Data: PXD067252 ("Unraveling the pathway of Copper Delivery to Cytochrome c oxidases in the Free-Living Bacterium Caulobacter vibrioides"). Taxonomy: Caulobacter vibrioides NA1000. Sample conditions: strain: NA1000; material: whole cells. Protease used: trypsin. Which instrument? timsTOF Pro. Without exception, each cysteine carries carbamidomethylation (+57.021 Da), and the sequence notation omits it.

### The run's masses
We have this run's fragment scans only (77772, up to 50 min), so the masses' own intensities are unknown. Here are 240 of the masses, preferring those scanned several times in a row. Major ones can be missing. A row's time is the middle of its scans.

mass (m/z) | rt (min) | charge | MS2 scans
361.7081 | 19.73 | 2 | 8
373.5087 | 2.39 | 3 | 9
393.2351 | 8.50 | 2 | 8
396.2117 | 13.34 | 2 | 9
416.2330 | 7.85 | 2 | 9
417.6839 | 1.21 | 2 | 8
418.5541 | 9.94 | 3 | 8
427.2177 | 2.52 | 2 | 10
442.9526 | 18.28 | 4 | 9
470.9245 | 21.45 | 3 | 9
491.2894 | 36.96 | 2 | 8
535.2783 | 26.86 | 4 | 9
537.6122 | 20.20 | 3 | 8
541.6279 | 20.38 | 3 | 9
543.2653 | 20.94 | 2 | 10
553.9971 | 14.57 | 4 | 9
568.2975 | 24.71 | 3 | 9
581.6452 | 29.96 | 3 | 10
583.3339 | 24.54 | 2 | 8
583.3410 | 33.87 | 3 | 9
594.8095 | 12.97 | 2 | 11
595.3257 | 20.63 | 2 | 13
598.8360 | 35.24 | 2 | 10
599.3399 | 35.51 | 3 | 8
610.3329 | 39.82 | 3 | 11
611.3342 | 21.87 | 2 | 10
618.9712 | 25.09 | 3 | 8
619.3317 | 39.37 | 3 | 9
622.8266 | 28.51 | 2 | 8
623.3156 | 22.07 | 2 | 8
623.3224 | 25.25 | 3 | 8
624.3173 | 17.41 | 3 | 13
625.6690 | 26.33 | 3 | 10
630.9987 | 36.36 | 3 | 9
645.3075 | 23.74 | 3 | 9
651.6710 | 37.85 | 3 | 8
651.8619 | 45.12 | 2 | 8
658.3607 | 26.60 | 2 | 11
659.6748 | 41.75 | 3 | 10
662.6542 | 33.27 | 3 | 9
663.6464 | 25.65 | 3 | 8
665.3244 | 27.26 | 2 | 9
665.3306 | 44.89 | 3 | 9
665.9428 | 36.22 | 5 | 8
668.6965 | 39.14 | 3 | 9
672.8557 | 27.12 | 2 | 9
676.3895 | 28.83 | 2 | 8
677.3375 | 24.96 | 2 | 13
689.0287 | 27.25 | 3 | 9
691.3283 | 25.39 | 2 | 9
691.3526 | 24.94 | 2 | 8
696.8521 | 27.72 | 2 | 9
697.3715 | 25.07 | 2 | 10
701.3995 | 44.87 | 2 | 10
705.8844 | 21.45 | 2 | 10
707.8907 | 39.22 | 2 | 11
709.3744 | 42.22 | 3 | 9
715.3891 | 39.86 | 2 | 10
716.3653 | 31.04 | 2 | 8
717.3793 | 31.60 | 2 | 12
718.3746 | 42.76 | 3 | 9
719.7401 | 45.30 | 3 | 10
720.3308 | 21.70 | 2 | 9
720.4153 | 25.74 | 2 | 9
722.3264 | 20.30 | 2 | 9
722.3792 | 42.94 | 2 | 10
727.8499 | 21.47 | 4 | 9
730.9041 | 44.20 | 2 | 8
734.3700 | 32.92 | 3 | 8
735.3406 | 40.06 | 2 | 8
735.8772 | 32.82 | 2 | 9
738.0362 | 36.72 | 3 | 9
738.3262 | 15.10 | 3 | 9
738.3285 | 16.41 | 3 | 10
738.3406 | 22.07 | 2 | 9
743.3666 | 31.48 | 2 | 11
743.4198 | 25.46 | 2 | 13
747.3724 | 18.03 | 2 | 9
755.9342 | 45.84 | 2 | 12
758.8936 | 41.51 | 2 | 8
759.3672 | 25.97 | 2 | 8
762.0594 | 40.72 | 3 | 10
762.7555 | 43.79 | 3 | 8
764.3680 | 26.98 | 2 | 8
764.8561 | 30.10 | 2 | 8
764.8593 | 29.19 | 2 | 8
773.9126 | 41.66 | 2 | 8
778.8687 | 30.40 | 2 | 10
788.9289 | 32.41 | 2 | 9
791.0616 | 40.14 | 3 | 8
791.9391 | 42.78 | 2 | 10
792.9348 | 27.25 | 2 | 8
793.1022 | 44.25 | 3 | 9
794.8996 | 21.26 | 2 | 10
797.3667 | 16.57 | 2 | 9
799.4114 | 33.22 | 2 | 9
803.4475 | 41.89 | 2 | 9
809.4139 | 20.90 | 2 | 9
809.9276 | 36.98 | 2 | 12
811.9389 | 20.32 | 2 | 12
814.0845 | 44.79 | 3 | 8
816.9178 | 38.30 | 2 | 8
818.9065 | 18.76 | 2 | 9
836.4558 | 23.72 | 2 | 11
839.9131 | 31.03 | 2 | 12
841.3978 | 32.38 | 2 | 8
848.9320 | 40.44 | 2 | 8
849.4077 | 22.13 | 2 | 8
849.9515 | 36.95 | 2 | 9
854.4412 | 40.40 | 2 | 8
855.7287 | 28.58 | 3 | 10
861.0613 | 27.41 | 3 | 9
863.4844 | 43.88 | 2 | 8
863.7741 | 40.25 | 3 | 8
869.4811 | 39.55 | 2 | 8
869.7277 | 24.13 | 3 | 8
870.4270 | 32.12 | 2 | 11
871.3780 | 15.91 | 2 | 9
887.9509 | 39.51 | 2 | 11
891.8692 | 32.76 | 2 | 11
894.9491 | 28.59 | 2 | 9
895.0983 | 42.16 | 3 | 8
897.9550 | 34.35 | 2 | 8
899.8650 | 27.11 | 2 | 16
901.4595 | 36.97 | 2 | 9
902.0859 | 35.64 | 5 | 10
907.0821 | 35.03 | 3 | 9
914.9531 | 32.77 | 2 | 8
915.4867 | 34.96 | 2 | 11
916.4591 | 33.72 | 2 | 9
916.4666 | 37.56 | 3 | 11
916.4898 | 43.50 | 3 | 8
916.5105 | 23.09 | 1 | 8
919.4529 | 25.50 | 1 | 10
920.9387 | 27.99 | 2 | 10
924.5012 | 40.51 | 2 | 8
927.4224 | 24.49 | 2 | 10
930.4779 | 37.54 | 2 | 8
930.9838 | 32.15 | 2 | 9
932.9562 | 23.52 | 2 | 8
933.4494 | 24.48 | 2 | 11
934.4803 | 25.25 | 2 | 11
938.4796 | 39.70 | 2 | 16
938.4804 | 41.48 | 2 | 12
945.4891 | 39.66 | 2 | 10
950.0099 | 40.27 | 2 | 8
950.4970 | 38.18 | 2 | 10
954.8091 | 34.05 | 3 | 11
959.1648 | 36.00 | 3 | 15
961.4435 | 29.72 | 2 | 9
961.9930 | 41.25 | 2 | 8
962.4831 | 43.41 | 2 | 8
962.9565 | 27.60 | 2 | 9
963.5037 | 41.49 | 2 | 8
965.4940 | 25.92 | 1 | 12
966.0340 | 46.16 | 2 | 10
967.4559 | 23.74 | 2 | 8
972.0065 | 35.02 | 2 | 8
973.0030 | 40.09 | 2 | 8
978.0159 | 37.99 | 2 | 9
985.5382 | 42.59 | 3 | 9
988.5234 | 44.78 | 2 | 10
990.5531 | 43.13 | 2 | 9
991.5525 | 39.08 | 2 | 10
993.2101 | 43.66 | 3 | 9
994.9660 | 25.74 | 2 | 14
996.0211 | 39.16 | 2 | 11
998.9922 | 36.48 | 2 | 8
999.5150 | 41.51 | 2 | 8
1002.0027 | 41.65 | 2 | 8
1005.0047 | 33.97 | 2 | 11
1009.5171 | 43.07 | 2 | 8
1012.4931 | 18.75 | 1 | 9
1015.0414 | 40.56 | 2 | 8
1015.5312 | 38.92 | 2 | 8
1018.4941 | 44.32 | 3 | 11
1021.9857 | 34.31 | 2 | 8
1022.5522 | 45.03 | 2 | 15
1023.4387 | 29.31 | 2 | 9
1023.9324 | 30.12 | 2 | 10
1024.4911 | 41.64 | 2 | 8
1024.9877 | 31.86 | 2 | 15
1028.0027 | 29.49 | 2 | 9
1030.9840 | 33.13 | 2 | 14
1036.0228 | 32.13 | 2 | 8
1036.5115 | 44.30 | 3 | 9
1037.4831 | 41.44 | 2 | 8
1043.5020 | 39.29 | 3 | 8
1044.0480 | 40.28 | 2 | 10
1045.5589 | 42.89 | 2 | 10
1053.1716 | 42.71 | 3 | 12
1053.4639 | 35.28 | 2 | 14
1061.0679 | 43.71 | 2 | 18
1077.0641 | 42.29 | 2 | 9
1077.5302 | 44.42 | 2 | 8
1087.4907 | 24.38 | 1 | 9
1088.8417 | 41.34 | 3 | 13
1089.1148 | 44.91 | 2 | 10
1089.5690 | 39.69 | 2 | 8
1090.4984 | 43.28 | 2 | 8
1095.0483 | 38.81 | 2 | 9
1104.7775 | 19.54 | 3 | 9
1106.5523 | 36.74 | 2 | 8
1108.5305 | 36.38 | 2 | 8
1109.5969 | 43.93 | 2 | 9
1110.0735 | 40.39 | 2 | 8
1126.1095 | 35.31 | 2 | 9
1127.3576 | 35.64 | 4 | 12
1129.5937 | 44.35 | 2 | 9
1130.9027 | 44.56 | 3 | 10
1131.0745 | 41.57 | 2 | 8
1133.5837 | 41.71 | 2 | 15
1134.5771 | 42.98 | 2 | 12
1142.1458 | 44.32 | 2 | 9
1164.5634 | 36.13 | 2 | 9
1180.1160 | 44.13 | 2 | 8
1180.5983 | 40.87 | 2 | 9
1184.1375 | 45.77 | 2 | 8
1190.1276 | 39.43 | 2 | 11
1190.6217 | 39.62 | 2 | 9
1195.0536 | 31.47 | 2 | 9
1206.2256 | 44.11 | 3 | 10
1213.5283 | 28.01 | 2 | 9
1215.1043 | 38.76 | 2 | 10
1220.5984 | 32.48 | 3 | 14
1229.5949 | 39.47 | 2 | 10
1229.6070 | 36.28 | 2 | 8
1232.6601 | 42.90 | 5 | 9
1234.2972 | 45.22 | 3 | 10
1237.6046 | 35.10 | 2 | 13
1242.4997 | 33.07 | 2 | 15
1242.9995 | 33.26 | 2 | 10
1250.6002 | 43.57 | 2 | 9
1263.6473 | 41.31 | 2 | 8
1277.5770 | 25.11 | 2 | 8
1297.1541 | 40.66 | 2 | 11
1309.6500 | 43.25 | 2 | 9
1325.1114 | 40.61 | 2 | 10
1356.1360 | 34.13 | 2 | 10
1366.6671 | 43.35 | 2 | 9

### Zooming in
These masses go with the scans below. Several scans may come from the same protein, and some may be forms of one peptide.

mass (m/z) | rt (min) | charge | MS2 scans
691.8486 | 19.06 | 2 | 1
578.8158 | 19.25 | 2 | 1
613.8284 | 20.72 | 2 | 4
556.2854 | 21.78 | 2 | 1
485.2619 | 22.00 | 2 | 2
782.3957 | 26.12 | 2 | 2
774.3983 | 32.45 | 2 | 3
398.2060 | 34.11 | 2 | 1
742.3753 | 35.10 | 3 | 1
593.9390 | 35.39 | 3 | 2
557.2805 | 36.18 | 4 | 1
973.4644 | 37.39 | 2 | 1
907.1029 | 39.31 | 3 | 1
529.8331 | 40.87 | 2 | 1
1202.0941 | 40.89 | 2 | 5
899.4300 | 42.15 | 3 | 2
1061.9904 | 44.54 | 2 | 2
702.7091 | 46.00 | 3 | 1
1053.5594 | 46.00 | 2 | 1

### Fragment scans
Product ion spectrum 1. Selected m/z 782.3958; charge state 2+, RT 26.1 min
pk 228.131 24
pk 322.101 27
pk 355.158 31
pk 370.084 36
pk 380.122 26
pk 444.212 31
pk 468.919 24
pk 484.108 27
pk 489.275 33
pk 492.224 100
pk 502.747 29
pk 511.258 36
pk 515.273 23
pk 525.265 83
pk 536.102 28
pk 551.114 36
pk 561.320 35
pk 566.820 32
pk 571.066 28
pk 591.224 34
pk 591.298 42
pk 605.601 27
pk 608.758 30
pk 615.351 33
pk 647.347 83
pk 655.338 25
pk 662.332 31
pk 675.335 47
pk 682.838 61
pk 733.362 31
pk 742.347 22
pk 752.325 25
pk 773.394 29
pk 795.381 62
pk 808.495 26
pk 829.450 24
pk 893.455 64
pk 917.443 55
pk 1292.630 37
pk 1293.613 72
Peak annotations: 444.212 b_5 | 489.275 y_5 | 502.747 y_10-NH3(2+) | 511.258 y_10(2+) | 525.265 b_6-H2O | 647.347 y_7 | 773.394 parent-H2O(2+) | 829.450 y_9-CH4SO | 893.455 y_9 | 917.443 b_9 | 1292.630 y_13
Interpretation: TVAGDVQVM[+15.9949]SAGSGIR
Estimated probability: 90%
Other possibilities: none
Source protein: Pirin-like protein CC_1473 (CC_1473, P58113)

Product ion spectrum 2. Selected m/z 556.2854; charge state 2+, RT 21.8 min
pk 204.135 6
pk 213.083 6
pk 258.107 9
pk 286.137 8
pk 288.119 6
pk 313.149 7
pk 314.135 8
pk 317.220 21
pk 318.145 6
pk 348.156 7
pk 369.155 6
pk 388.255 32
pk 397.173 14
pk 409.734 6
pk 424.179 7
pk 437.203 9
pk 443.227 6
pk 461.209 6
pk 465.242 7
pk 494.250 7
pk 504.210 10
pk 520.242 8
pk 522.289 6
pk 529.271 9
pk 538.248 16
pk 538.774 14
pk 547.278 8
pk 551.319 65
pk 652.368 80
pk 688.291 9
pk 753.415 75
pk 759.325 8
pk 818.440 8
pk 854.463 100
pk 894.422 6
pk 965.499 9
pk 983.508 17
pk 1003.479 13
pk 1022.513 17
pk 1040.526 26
Peak annotations: 204.135 y_2 | 258.107 b_3 | 288.119 internal GET | 317.220 y_3 | 388.255 y_4 | 437.203 internal TTYA | 547.278 parent-H2O(2+) | 551.319 y_5 | 652.368 y_6 | 753.415 y_7 | 854.463 y_8 | 965.499 y_9-H2O | 983.508 y_9 | 1022.513 y_10-H2O | 1040.526 y_10
Interpretation: AGETTTYALGK
Estimated probability: 99%
Other possibilities: none
Source protein: Pirin-like protein CC_1473 (CC_1473, P58113)

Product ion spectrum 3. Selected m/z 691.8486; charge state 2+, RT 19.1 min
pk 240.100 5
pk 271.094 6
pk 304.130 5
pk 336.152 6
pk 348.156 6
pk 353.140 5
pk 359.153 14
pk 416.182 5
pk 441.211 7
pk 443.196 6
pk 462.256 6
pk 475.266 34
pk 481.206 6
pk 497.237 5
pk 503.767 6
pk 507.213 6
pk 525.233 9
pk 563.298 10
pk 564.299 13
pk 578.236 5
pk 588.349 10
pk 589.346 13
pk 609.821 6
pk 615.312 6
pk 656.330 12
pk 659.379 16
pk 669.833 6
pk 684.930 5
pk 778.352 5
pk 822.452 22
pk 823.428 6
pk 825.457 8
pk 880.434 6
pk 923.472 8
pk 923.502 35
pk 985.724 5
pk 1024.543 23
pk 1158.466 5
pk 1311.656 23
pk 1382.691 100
Compared with scan 2, the neutral mass is about 271.13 Da heavier. Moved by the same mass: that scan's y_2 to 475.266 (y_4 here), y_3 to 588.349 (y_5 here), y_4 to 659.379 (y_6 here), y_5 to 822.452 (y_7 here), y_6 to 923.502 (y_8 here).
Peak annotations: 240.100 b_3-H2O | 359.153 b_4 | 462.256 y_8(2+) | 475.266 y_4 | 503.767 y_9-H2O(2+) | 563.298 y_10(2+) | 588.349 y_5 | 656.330 y_12(2+) | 659.379 y_6 | 822.452 y_7 | 923.502 y_8 | 1024.543 y_9 | 1311.656 y_12 | 1382.691 parent
Interpretation: AGETTTYALGKDR
Estimated probability: 99%
Other possibilities: none
Source protein: Pirin-like protein CC_1473 (CC_1473, P58113)

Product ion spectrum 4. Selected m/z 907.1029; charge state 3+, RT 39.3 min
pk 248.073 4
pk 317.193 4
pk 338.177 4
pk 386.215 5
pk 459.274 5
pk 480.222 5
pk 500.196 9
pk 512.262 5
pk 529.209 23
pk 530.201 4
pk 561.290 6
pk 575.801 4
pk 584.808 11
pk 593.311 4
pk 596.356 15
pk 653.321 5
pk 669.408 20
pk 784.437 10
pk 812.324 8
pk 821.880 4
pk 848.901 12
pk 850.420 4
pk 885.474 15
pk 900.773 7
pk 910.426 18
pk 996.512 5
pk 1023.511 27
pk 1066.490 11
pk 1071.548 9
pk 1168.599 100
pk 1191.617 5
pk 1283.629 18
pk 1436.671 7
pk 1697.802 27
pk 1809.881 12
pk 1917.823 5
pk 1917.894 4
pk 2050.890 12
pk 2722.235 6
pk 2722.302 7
Peak annotations: 317.193 y_3 | 459.274 y_5 | 480.222 b_5 | 512.262 b_10(2+) | 529.209 internal PAGGMD | 575.801 y_12-H2O(2+) | 584.808 y_12(2+) | 593.311 b_6 | 653.321 b_14(2+) | 669.408 y_7 | 784.437 y_8 | 848.901 y_18(2+) | 885.474 y_9 | 910.426 b_9 | 996.512 y_10-H2O | 1023.511 b_10 | 1071.548 y_11 | 1168.599 y_12 | 1191.617 b_12 | 1283.629 y_13 | 1436.671 b_15 | 1809.881 y_19 | 1917.894 b_20-H2O | 2050.890 b_21
Interpretation: HGLGDISTELPAGGMDPGETDPIAAAAR
Estimated probability: 99%
Other possibilities: none
Source protein: Phosphohydrolase, MutT/nudix family protein (CCNA_03765, A0A0H3CE93)

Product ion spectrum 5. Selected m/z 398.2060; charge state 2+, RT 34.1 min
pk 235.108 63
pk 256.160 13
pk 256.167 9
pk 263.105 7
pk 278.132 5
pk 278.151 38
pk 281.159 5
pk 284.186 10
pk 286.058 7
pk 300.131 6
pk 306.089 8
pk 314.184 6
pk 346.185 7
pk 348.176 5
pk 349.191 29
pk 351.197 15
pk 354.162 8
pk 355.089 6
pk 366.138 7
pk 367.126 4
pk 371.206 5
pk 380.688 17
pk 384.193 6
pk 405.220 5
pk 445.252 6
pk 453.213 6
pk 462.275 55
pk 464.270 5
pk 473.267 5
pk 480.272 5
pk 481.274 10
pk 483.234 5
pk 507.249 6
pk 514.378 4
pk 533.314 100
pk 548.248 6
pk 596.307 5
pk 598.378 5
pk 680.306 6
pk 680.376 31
Peak annotations: 235.108 a_2 | 256.167 internal ALA | 263.105 b_2 | 278.151 y_2 | 349.191 y_3 | 445.252 y_4-NH3 | 462.275 y_4 | 533.314 y_5 | 680.376 y_6
Interpretation: DFALAMK
Estimated probability: 99%
Other possibilities: none
Source protein: dITP/XTP pyrophosphatase (CC_0146, Q9ABS4)

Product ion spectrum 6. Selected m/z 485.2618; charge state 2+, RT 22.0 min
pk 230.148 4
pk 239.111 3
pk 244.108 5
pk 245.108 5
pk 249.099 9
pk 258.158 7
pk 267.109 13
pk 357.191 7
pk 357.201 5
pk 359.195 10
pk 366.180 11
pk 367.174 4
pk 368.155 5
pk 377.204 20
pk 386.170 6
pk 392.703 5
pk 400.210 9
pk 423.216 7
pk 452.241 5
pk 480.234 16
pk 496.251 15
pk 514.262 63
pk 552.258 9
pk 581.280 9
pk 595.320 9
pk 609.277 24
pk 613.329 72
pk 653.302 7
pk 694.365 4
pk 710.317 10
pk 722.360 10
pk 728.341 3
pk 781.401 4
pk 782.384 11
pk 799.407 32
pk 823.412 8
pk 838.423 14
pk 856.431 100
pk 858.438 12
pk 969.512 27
Peak annotations: 230.148 y_2-H2O | 244.108 internal GW | 249.099 internal HE-H2O | 267.109 internal HE | 357.191 b_3 | 359.195 y_3-H2O | 368.155 internal HET | 377.204 y_3 | 400.210 y_6(2+) | 423.216 internal WVH | 480.234 internal GWVH | 496.251 y_4-H2O | 514.262 y_4 | 552.258 internal WVHE | 595.320 y_5-H2O | 613.329 y_5 | 694.365 a_6 | 722.360 b_6 | 781.401 y_6-H2O | 782.384 y_6-NH3 | 799.407 y_6 | 823.412 b_7 | 838.423 y_7-H2O | 856.431 y_7 | 969.512 parent
Interpretation: LGWVHETK
Estimated probability: 99%
Other possibilities: none
Source protein: GDP-mannose 4,6-dehydratase (gmd, A0A0H3C5Y5)

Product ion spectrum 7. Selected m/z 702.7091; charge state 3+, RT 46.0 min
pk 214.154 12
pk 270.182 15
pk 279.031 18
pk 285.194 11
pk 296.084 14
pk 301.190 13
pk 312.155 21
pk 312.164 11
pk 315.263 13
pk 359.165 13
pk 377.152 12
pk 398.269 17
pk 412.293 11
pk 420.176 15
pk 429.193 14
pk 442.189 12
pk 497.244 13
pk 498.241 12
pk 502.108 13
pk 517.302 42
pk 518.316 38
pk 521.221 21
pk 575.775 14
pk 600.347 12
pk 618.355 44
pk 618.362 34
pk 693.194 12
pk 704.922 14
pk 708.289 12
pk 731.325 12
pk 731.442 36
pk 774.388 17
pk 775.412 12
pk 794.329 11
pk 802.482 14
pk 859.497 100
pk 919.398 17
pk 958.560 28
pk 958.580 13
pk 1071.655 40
Peak annotations: 270.182 internal LVG | 517.302 y_5 | 521.221 b_4 | 600.347 y_6-H2O | 618.355 y_6 | 731.442 y_7 | 802.482 y_8 | 859.497 y_9 | 958.560 y_10 | 1071.655 y_11
Interpretation: EDLYDAAASVLVGALTTAVAR
Estimated probability: 90%
Other possibilities: none
Source protein: 6-phosphogluconolactonase (pgl, Q9A6N1)

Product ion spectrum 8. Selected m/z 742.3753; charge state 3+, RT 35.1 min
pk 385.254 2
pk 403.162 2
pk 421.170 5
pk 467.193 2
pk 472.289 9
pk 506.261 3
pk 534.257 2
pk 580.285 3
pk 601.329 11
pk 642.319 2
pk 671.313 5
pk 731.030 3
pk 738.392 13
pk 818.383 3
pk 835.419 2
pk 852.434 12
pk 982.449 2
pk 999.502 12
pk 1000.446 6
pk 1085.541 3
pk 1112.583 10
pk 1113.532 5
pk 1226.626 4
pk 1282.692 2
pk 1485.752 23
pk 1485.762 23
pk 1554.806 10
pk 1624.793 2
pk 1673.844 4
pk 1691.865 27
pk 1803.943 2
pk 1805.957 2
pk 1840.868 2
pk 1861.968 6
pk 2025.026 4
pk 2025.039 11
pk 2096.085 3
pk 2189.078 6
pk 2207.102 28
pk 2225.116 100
Peak annotations: 385.254 y_3 | 403.162 b_4-H2O | 421.170 b_4 | 472.289 y_4 | 506.261 a_5 | 534.257 b_5 | 601.329 y_5 | 671.313 b_6 | 738.392 y_6 | 835.419 y_7-NH3 | 852.434 y_7 | 982.449 b_10-H2O | 999.502 y_8 | 1000.446 b_10 | 1085.541 a_11 | 1112.583 y_9 | 1113.532 b_11 | 1226.626 b_12 | 1282.692 y_11 | 1554.806 y_14 | 1624.793 b_15 | 1673.844 y_15-H2O | 1691.865 y_15 | 1840.868 b_17 | 1861.968 y_17 | 2025.026 y_18 | 2096.085 y_19 | 2225.116 parent
Interpretation: EAYGIHASNGILFNHESPLR
Estimated probability: 99%
Other possibilities: none
Source protein: GDP-mannose 4,6-dehydratase (gmd, A0A0H3C5Y5)

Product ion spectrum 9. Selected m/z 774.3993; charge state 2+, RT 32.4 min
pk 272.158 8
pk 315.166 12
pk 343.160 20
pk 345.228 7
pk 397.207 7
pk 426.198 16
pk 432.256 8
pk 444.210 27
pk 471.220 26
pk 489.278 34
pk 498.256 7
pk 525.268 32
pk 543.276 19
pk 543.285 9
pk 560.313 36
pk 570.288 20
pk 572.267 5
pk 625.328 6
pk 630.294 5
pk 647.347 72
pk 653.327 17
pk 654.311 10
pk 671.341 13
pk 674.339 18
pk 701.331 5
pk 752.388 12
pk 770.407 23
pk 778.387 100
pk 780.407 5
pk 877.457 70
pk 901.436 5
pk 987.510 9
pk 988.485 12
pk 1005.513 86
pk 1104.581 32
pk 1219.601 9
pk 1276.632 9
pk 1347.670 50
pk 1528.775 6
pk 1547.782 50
Compared with scan 1, the neutral mass is about 15.99 Da lighter. Recurring here: that scan's b_5, y_5 and y_7. Moved by the same mass: that scan's b_9 to 901.436, y_9 to 877.457, y_13 to 1276.632.
Peak annotations: 272.158 b_3 | 315.166 internal GSGI | 343.160 internal DVQ | 345.228 y_3 | 426.198 b_5-H2O | 432.256 y_4 | 444.210 b_5 | 489.278 y_5 | 525.268 b_6-H2O | 543.276 b_6 | 543.285 y_6-NH3 | 560.313 y_6 | 647.347 y_7 | 653.327 b_7-H2O | 654.311 b_7-NH3 | 671.341 b_7 | 674.339 y_14(2+) | 752.388 b_8-H2O | 770.407 b_8 | 778.387 y_8 | 877.457 y_9 | 901.436 b_9 | 987.510 y_10-H2O | 988.485 b_10 | 1005.513 y_10 | 1104.581 y_11 | 1219.601 y_12 | 1276.632 y_13 | 1347.670 y_14 | 1547.782 parent
Interpretation: TVAGDVQVMSAGSGIR
Estimated probability: 99%
Other possibilities: none
Source protein: Pirin-like protein CC_1473 (CC_1473, P58113)

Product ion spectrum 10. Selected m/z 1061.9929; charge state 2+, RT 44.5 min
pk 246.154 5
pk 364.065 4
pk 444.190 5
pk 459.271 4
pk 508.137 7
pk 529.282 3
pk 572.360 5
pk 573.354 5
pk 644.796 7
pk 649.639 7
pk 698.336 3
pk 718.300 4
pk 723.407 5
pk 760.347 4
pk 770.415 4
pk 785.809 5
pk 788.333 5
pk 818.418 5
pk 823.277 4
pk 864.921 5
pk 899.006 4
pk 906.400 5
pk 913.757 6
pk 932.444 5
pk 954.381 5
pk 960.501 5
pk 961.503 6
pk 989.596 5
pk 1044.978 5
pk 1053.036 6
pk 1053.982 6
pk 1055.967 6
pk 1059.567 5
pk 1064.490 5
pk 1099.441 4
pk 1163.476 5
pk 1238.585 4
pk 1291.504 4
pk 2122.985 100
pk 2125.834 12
Peak annotations: 246.154 y_2 | 444.190 b_3 | 459.271 y_4 | 572.360 y_5 | 760.347 a_6 | 788.333 b_6 | 818.418 y_7 | 960.501 y_9 | 1059.567 y_10 | 1163.476 b_9 | 2122.985 parent
Interpretation: WEQLCAEM[+15.9949]VAADMINVAR
Estimated probability: 90%
Other possibilities: none
Source protein: GDP-mannose 4,6-dehydratase (gmd, A0A0H3C5Y5)

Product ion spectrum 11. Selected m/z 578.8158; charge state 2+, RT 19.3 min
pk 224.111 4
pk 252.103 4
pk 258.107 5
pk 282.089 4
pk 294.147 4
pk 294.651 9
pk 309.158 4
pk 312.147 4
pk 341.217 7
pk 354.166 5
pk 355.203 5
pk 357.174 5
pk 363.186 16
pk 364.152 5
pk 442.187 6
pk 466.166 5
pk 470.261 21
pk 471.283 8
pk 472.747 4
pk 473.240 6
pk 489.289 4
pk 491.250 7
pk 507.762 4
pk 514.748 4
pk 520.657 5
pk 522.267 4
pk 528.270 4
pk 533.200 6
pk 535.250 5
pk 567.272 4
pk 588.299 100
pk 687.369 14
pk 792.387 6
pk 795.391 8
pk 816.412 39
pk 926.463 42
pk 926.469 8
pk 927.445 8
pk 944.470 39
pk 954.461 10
Peak annotations: 258.107 internal QE | 294.651 y_5(2+) | 341.217 b_3 | 357.174 internal VQE | 363.186 y_3 | 470.261 b_4 | 472.747 y_8(2+) | 473.240 y_4-H2O | 491.250 y_4 | 522.267 y_9(2+) | 588.299 y_5 | 687.369 y_6 | 816.412 y_7 | 926.463 y_8-H2O | 927.445 y_8-NH3 | 944.470 y_8
Interpretation: LVQEVPQSEK
Estimated probability: 99%
Other possibilities: none
Source protein: GDP-mannose 4,6-dehydratase (gmd, A0A0H3C5Y5)

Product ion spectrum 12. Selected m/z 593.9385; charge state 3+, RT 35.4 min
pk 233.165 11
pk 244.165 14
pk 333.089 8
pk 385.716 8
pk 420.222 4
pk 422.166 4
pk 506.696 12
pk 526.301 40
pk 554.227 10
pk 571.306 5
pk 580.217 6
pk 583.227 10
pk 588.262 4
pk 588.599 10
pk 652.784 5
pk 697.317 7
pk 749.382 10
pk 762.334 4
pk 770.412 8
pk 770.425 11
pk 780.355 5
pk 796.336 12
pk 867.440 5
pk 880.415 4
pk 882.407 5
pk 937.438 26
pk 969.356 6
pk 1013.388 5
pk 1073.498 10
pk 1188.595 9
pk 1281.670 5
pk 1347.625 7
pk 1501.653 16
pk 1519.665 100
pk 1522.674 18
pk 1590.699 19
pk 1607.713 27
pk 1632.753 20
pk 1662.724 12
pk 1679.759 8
Peak annotations: 233.165 a_2 | 333.089 internal GDC | 420.222 y_4 | 588.262 parent-NH3(3+) | 749.382 y_7 | 880.415 y_8 | 882.407 b_8-H2O | 937.438 y_9 | 1347.625 y_12 | 1501.653 y_14-H2O | 1519.665 y_14 | 1632.753 y_15
Interpretation: FIGDCLHGMSLEGTSR
Estimated probability: 90%
Other possibilities: none
Source protein: Two-component response regulator (CCNA_02783, A0A0H3CD37)

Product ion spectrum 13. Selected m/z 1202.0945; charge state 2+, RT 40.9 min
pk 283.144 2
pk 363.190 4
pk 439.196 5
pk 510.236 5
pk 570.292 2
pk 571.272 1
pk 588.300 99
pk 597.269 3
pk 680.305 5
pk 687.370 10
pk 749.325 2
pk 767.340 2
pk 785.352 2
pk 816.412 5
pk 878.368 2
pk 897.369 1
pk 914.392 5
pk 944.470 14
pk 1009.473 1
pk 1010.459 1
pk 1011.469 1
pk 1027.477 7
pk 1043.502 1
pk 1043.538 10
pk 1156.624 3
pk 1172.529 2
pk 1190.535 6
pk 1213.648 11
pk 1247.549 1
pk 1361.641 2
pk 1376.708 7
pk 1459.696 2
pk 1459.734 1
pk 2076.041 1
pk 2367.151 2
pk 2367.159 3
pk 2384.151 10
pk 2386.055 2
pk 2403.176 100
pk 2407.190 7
Against scan 11, this peptide measures about 1246.56 Da heavier. The peaks in common include that scan's y_3, y_5, y_6, y_7 and y_8.
Peak annotations: 283.144 a_2 | 363.190 y_3 | 439.196 b_3 | 510.236 b_4 | 570.292 y_5-H2O | 571.272 y_5-NH3 | 588.300 y_5 | 597.269 b_5 | 680.305 b_6-H2O | 687.370 y_6 | 767.340 b_7-H2O | 785.352 b_7 | 816.412 y_7 | 897.369 b_8-NH3 | 914.392 b_8 | 944.470 y_8 | 1009.473 b_9-H2O | 1010.459 b_9-NH3 | 1011.469 b_9-NH3+i | 1027.477 b_9 | 1043.538 y_9 | 1156.624 y_10 | 1172.529 b_10-H2O | 1190.535 b_10 | 1213.648 y_11 | 1247.549 b_11 | 1376.708 y_12 | 2403.176 parent
Interpretation: FYQASTSELYGLVQEVPQSEK
Estimated probability: 99%
Other possibilities: none
Source protein: GDP-mannose 4,6-dehydratase (gmd, A0A0H3C5Y5)

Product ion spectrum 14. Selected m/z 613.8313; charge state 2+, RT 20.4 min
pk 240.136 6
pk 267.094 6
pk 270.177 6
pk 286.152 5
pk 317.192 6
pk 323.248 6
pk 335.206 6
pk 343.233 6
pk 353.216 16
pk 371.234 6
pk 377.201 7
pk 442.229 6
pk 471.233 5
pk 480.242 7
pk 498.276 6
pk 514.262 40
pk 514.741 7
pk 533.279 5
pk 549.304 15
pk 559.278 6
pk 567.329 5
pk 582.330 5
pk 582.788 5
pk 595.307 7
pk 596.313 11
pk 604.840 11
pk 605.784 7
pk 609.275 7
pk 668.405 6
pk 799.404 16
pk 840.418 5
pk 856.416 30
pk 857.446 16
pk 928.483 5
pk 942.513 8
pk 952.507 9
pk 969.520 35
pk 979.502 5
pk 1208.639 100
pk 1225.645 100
Against scan 6, the neutral mass is about 257.14 Da heavier. The peaks in common include scan 6's y_3, y_4, y_6 and y_7. Moved by the same mass: scan 6's b_6 to 979.502 (b_8 here).
Peak annotations: 240.136 b_2-H2O | 343.233 a_3 | 353.216 b_3-H2O | 371.234 b_3 | 377.201 y_3 | 514.262 y_4 | 549.304 y_9(2+) | 596.313 b_5-H2O | 799.404 y_6 | 856.416 y_7 | 952.507 y_8-NH3 | 969.520 y_8 | 979.502 b_8
Interpretation: EKLGWVHETK
Estimated probability: 99%
Other possibilities: none
Source protein: GDP-mannose 4,6-dehydratase (gmd, A0A0H3C5Y5)

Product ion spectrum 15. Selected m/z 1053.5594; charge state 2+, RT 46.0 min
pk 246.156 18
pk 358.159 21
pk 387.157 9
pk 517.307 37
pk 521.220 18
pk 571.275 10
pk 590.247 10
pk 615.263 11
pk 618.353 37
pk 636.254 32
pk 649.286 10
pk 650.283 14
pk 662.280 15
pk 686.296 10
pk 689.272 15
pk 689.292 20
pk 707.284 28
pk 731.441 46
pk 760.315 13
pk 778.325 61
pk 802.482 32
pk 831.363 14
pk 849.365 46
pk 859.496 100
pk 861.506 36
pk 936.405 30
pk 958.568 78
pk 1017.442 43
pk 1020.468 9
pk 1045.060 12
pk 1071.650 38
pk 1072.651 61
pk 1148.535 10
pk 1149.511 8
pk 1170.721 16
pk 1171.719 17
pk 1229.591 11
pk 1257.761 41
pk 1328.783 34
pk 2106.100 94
The same neutral mass as scan 7, at another charge and at about the same time. The peaks in common include that scan's b_4, y_5, y_6, y_7, y_8, y_9, y_10 and y_11.
Peak annotations: 246.156 y_2 | 358.159 b_3 | 517.307 y_5 | 521.220 b_4 | 618.353 y_6 | 636.254 b_5 | 689.272 b_6-H2O | 707.284 b_6 | 731.441 y_7 | 760.315 b_7-H2O | 778.325 b_7 | 802.482 y_8 | 831.363 b_8-H2O | 849.365 b_8 | 859.496 y_9 | 936.405 b_9 | 958.568 y_10 | 1017.442 b_10-H2O | 1045.060 parent-NH3(2+) | 1071.650 y_11 | 1148.535 b_11 | 1170.721 y_12 | 1171.719 y_12+i | 1229.591 b_12-H2O | 1257.761 y_13 | 1328.783 y_14 | 2106.100 parent
Interpretation: EDLYDAAASVLVGALTTAVAR
Estimated probability: 99%
Other possibilities: none
Source protein: 6-phosphogluconolactonase (pgl, Q9A6N1)

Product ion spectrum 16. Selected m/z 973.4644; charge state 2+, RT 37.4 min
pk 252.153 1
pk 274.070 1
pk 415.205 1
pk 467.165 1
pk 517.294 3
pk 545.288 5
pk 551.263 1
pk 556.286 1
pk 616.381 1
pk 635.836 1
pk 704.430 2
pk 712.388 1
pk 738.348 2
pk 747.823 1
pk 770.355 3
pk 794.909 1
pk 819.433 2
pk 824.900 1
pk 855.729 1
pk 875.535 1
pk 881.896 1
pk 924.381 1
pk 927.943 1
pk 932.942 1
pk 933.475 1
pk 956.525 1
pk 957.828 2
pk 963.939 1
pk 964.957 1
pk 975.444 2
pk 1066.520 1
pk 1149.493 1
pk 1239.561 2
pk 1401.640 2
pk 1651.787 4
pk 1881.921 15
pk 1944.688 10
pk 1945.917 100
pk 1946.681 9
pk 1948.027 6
Peak annotations: 517.294 a_4 | 545.288 b_4 | 616.381 y_5 | 964.957 parent-NH3(2+) | 1066.520 y_9 | 1401.640 y_12 | 1651.787 y_14 | 1945.917 parent
Interpretation: FFLHYGDM[+15.9949]TDSTNLIR
Estimated probability: 90%
Other possibilities: none
Source protein: GDP-mannose 4,6-dehydratase (gmd, A0A0H3C5Y5)

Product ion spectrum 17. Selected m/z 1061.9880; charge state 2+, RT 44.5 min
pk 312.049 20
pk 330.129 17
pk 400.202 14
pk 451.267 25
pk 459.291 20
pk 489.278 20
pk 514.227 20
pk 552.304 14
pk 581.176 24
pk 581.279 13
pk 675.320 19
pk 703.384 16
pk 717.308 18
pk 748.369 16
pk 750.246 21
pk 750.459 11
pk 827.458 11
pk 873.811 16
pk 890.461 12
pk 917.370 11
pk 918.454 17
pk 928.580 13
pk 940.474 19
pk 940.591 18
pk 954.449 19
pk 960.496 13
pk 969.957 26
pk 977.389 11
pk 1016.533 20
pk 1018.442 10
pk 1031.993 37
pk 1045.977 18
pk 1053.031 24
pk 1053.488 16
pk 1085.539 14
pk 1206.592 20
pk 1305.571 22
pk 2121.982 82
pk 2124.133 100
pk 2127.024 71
Peak annotations: 703.384 y_6 | 717.308 b_5 | 917.370 b_7 | 960.496 y_9 | 1053.488 parent-NH3(2+) | 1206.592 y_11 | 1305.571 b_11
Interpretation: WEQLCAEM[+15.9949]VAADMINVAR
Estimated probability: 90%
Other possibilities: none
Source protein: GDP-mannose 4,6-dehydratase (gmd, A0A0H3C5Y5)

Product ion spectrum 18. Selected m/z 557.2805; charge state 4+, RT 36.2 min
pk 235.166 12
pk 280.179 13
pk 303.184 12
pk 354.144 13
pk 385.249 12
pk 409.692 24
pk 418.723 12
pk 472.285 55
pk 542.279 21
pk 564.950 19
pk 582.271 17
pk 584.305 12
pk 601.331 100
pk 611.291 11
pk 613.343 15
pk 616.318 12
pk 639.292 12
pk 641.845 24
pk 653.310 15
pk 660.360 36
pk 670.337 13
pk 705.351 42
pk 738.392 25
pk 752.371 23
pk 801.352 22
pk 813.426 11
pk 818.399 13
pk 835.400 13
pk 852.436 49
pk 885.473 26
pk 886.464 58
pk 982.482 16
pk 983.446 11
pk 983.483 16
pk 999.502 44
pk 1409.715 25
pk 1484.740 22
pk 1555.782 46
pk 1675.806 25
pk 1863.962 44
Against scan 8, the neutral mass is about 0.99 Da heavier. Shared peaks include scan 8's y_3, y_4, y_5, y_6, y_7 and y_8. Moved by the same mass: scan 8's y_14 to 1555.782.
Peak annotations: 385.249 y_3 | 472.285 y_4 | 564.950 y_15(3+) | 584.305 y_5-NH3 | 601.331 y_5 | 613.343 y_10(2+) | 641.845 y_11(2+) | 653.310 b_6-H2O | 738.392 y_6 | 835.400 y_7-NH3 | 852.436 y_7 | 982.482 y_8-NH3 | 983.483 y_8-NH3+i | 999.502 y_8 | 1484.740 y_13 | 1555.782 y_14 | 1675.806 y_15-NH3
Interpretation: EAYGIHASN[+0.9840]GILFNHESPLR
Estimated probability: 90%
Other possibilities: none
Source protein: GDP-mannose 4,6-dehydratase (gmd, A0A0H3C5Y5)

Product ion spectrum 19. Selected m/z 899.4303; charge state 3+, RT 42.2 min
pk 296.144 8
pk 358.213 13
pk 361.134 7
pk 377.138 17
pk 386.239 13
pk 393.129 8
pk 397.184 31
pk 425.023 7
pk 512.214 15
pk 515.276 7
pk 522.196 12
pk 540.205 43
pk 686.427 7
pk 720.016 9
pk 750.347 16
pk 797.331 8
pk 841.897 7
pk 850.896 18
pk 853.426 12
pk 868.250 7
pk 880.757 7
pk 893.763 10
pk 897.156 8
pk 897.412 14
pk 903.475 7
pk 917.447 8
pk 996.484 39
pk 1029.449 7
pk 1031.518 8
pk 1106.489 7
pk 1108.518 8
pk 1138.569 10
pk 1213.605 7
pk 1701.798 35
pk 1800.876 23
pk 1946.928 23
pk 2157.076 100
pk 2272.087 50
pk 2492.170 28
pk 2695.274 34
Peak annotations: 358.213 internal PIF | 386.239 y_4 | 512.214 a_5 | 515.276 y_5 | 522.196 b_5-H2O | 540.205 b_5 | 750.347 b_7 | 841.897 y_16-H2O(2+) | 850.896 y_16(2+) | 893.763 parent-NH3(3+) | 897.412 b_8 | 996.484 b_9 | 1701.798 b_16 | 1946.928 y_18 | 2157.076 y_20 | 2272.087 y_21 | 2492.170 y_23
Interpretation: GFGYDPIFVPEGHALTFGEM[+15.9949]EPAAK
Estimated probability: 90%
Other possibilities: none
Source protein: dITP/XTP pyrophosphatase (CC_0146, Q9ABS4)

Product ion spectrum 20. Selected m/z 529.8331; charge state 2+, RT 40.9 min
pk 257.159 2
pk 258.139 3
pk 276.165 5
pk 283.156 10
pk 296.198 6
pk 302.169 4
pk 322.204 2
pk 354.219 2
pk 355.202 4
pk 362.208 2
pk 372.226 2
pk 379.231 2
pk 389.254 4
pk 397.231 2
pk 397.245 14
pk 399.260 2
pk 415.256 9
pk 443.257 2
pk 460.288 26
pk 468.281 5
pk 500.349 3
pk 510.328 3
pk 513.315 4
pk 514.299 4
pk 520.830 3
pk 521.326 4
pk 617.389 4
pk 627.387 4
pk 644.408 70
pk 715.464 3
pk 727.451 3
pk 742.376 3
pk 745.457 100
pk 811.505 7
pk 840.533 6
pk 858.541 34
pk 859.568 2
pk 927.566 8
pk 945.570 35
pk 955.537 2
Peak annotations: 257.159 y_5-H2O(2+) | 276.165 y_2 | 296.198 b_3-H2O | 302.169 internal SLT | 372.226 y_3-NH3 | 389.254 y_3 | 397.245 b_4-H2O | 399.260 internal LTLA | 415.256 b_4 | 443.257 y_4-NH3 | 460.288 y_4 | 510.328 b_5-H2O | 513.315 y_5-H2O | 514.299 y_5-NH3 | 520.830 parent-H2O(2+) | 521.326 parent-NH3(2+) | 627.387 y_6-NH3 | 644.408 y_6 | 727.451 y_7-H2O | 745.457 y_7 | 840.533 y_8-H2O | 858.541 y_8 | 927.566 y_9-H2O | 945.570 y_9
Interpretation: LSLTLAALTR
Estimated probability: 99%
Other possibilities: none
Source protein: 6-phosphogluconolactonase (pgl, Q9A6N1)

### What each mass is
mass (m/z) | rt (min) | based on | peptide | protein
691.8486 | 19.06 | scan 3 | AGETTTYALGKDR | CC_1473
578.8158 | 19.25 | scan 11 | LVQEVPQSEK | gmd
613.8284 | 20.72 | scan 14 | EKLGWVHETK | gmd
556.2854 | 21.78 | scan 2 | AGETTTYALGK | CC_1473
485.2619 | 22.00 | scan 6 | LGWVHETK | gmd
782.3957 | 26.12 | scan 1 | TVAGDVQVM[+15.9949]SAGSGIR | CC_1473
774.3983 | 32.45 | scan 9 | TVAGDVQVMSAGSGIR | CC_1473
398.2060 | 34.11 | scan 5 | DFALAMK | CC_0146
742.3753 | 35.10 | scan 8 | EAYGIHASNGILFNHESPLR | gmd
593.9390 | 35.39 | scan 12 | FIGDCLHGMSLEGTSR | Two-component response regulator (A0A0H3CD37)
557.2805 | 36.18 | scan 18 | EAYGIHASN[+0.9840]GILFNHESPLR | gmd
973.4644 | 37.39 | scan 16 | FFLHYGDM[+15.9949]TDSTNLIR | gmd
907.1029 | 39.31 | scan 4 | HGLGDISTELPAGGMDPGETDPIAAAAR | Phosphohydrolase, MutT/nudix family protein (A0A0H3CE93)
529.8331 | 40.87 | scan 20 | LSLTLAALTR | pgl
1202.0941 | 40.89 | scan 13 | FYQASTSELYGLVQEVPQSEK | gmd
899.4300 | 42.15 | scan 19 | GFGYDPIFVPEGHALTFGEM[+15.9949]EPAAK | CC_0146
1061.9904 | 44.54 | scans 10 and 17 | WEQLCAEM[+15.9949]VAADMINVAR | gmd
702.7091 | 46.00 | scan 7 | EDLYDAAASVLVGALTTAVAR | pgl
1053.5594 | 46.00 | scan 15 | EDLYDAAASVLVGALTTAVAR | pgl

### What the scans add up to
- Scans 1, 2, 3 and 9: 3 peptides of Pirin-like protein CC_1473 (CC_1473, P58113). These scans cover residues 85-100 and 172-184 of its 232 residues.
- Scans 5 and 19: 2 peptides of dITP/XTP pyrophosphatase (CC_0146, Q9ABS4). These scans cover residues 94-100 and 151-175 of its 194 residues.
- Scans 6, 8, 10, 11, 13, 14, 16, 17 and 18: 7 peptides of GDP-mannose 4,6-dehydratase (gmd, A0A0H3C5Y5). These scans cover residues 63-78, 133-153, 178-197 and 324-351 of its 358 residues.
- Scans 7, 15 and 20: 2 peptides of 6-phosphogluconolactonase (pgl, Q9A6N1). These scans cover residues 15-35 and 179-188 of its 232 residues.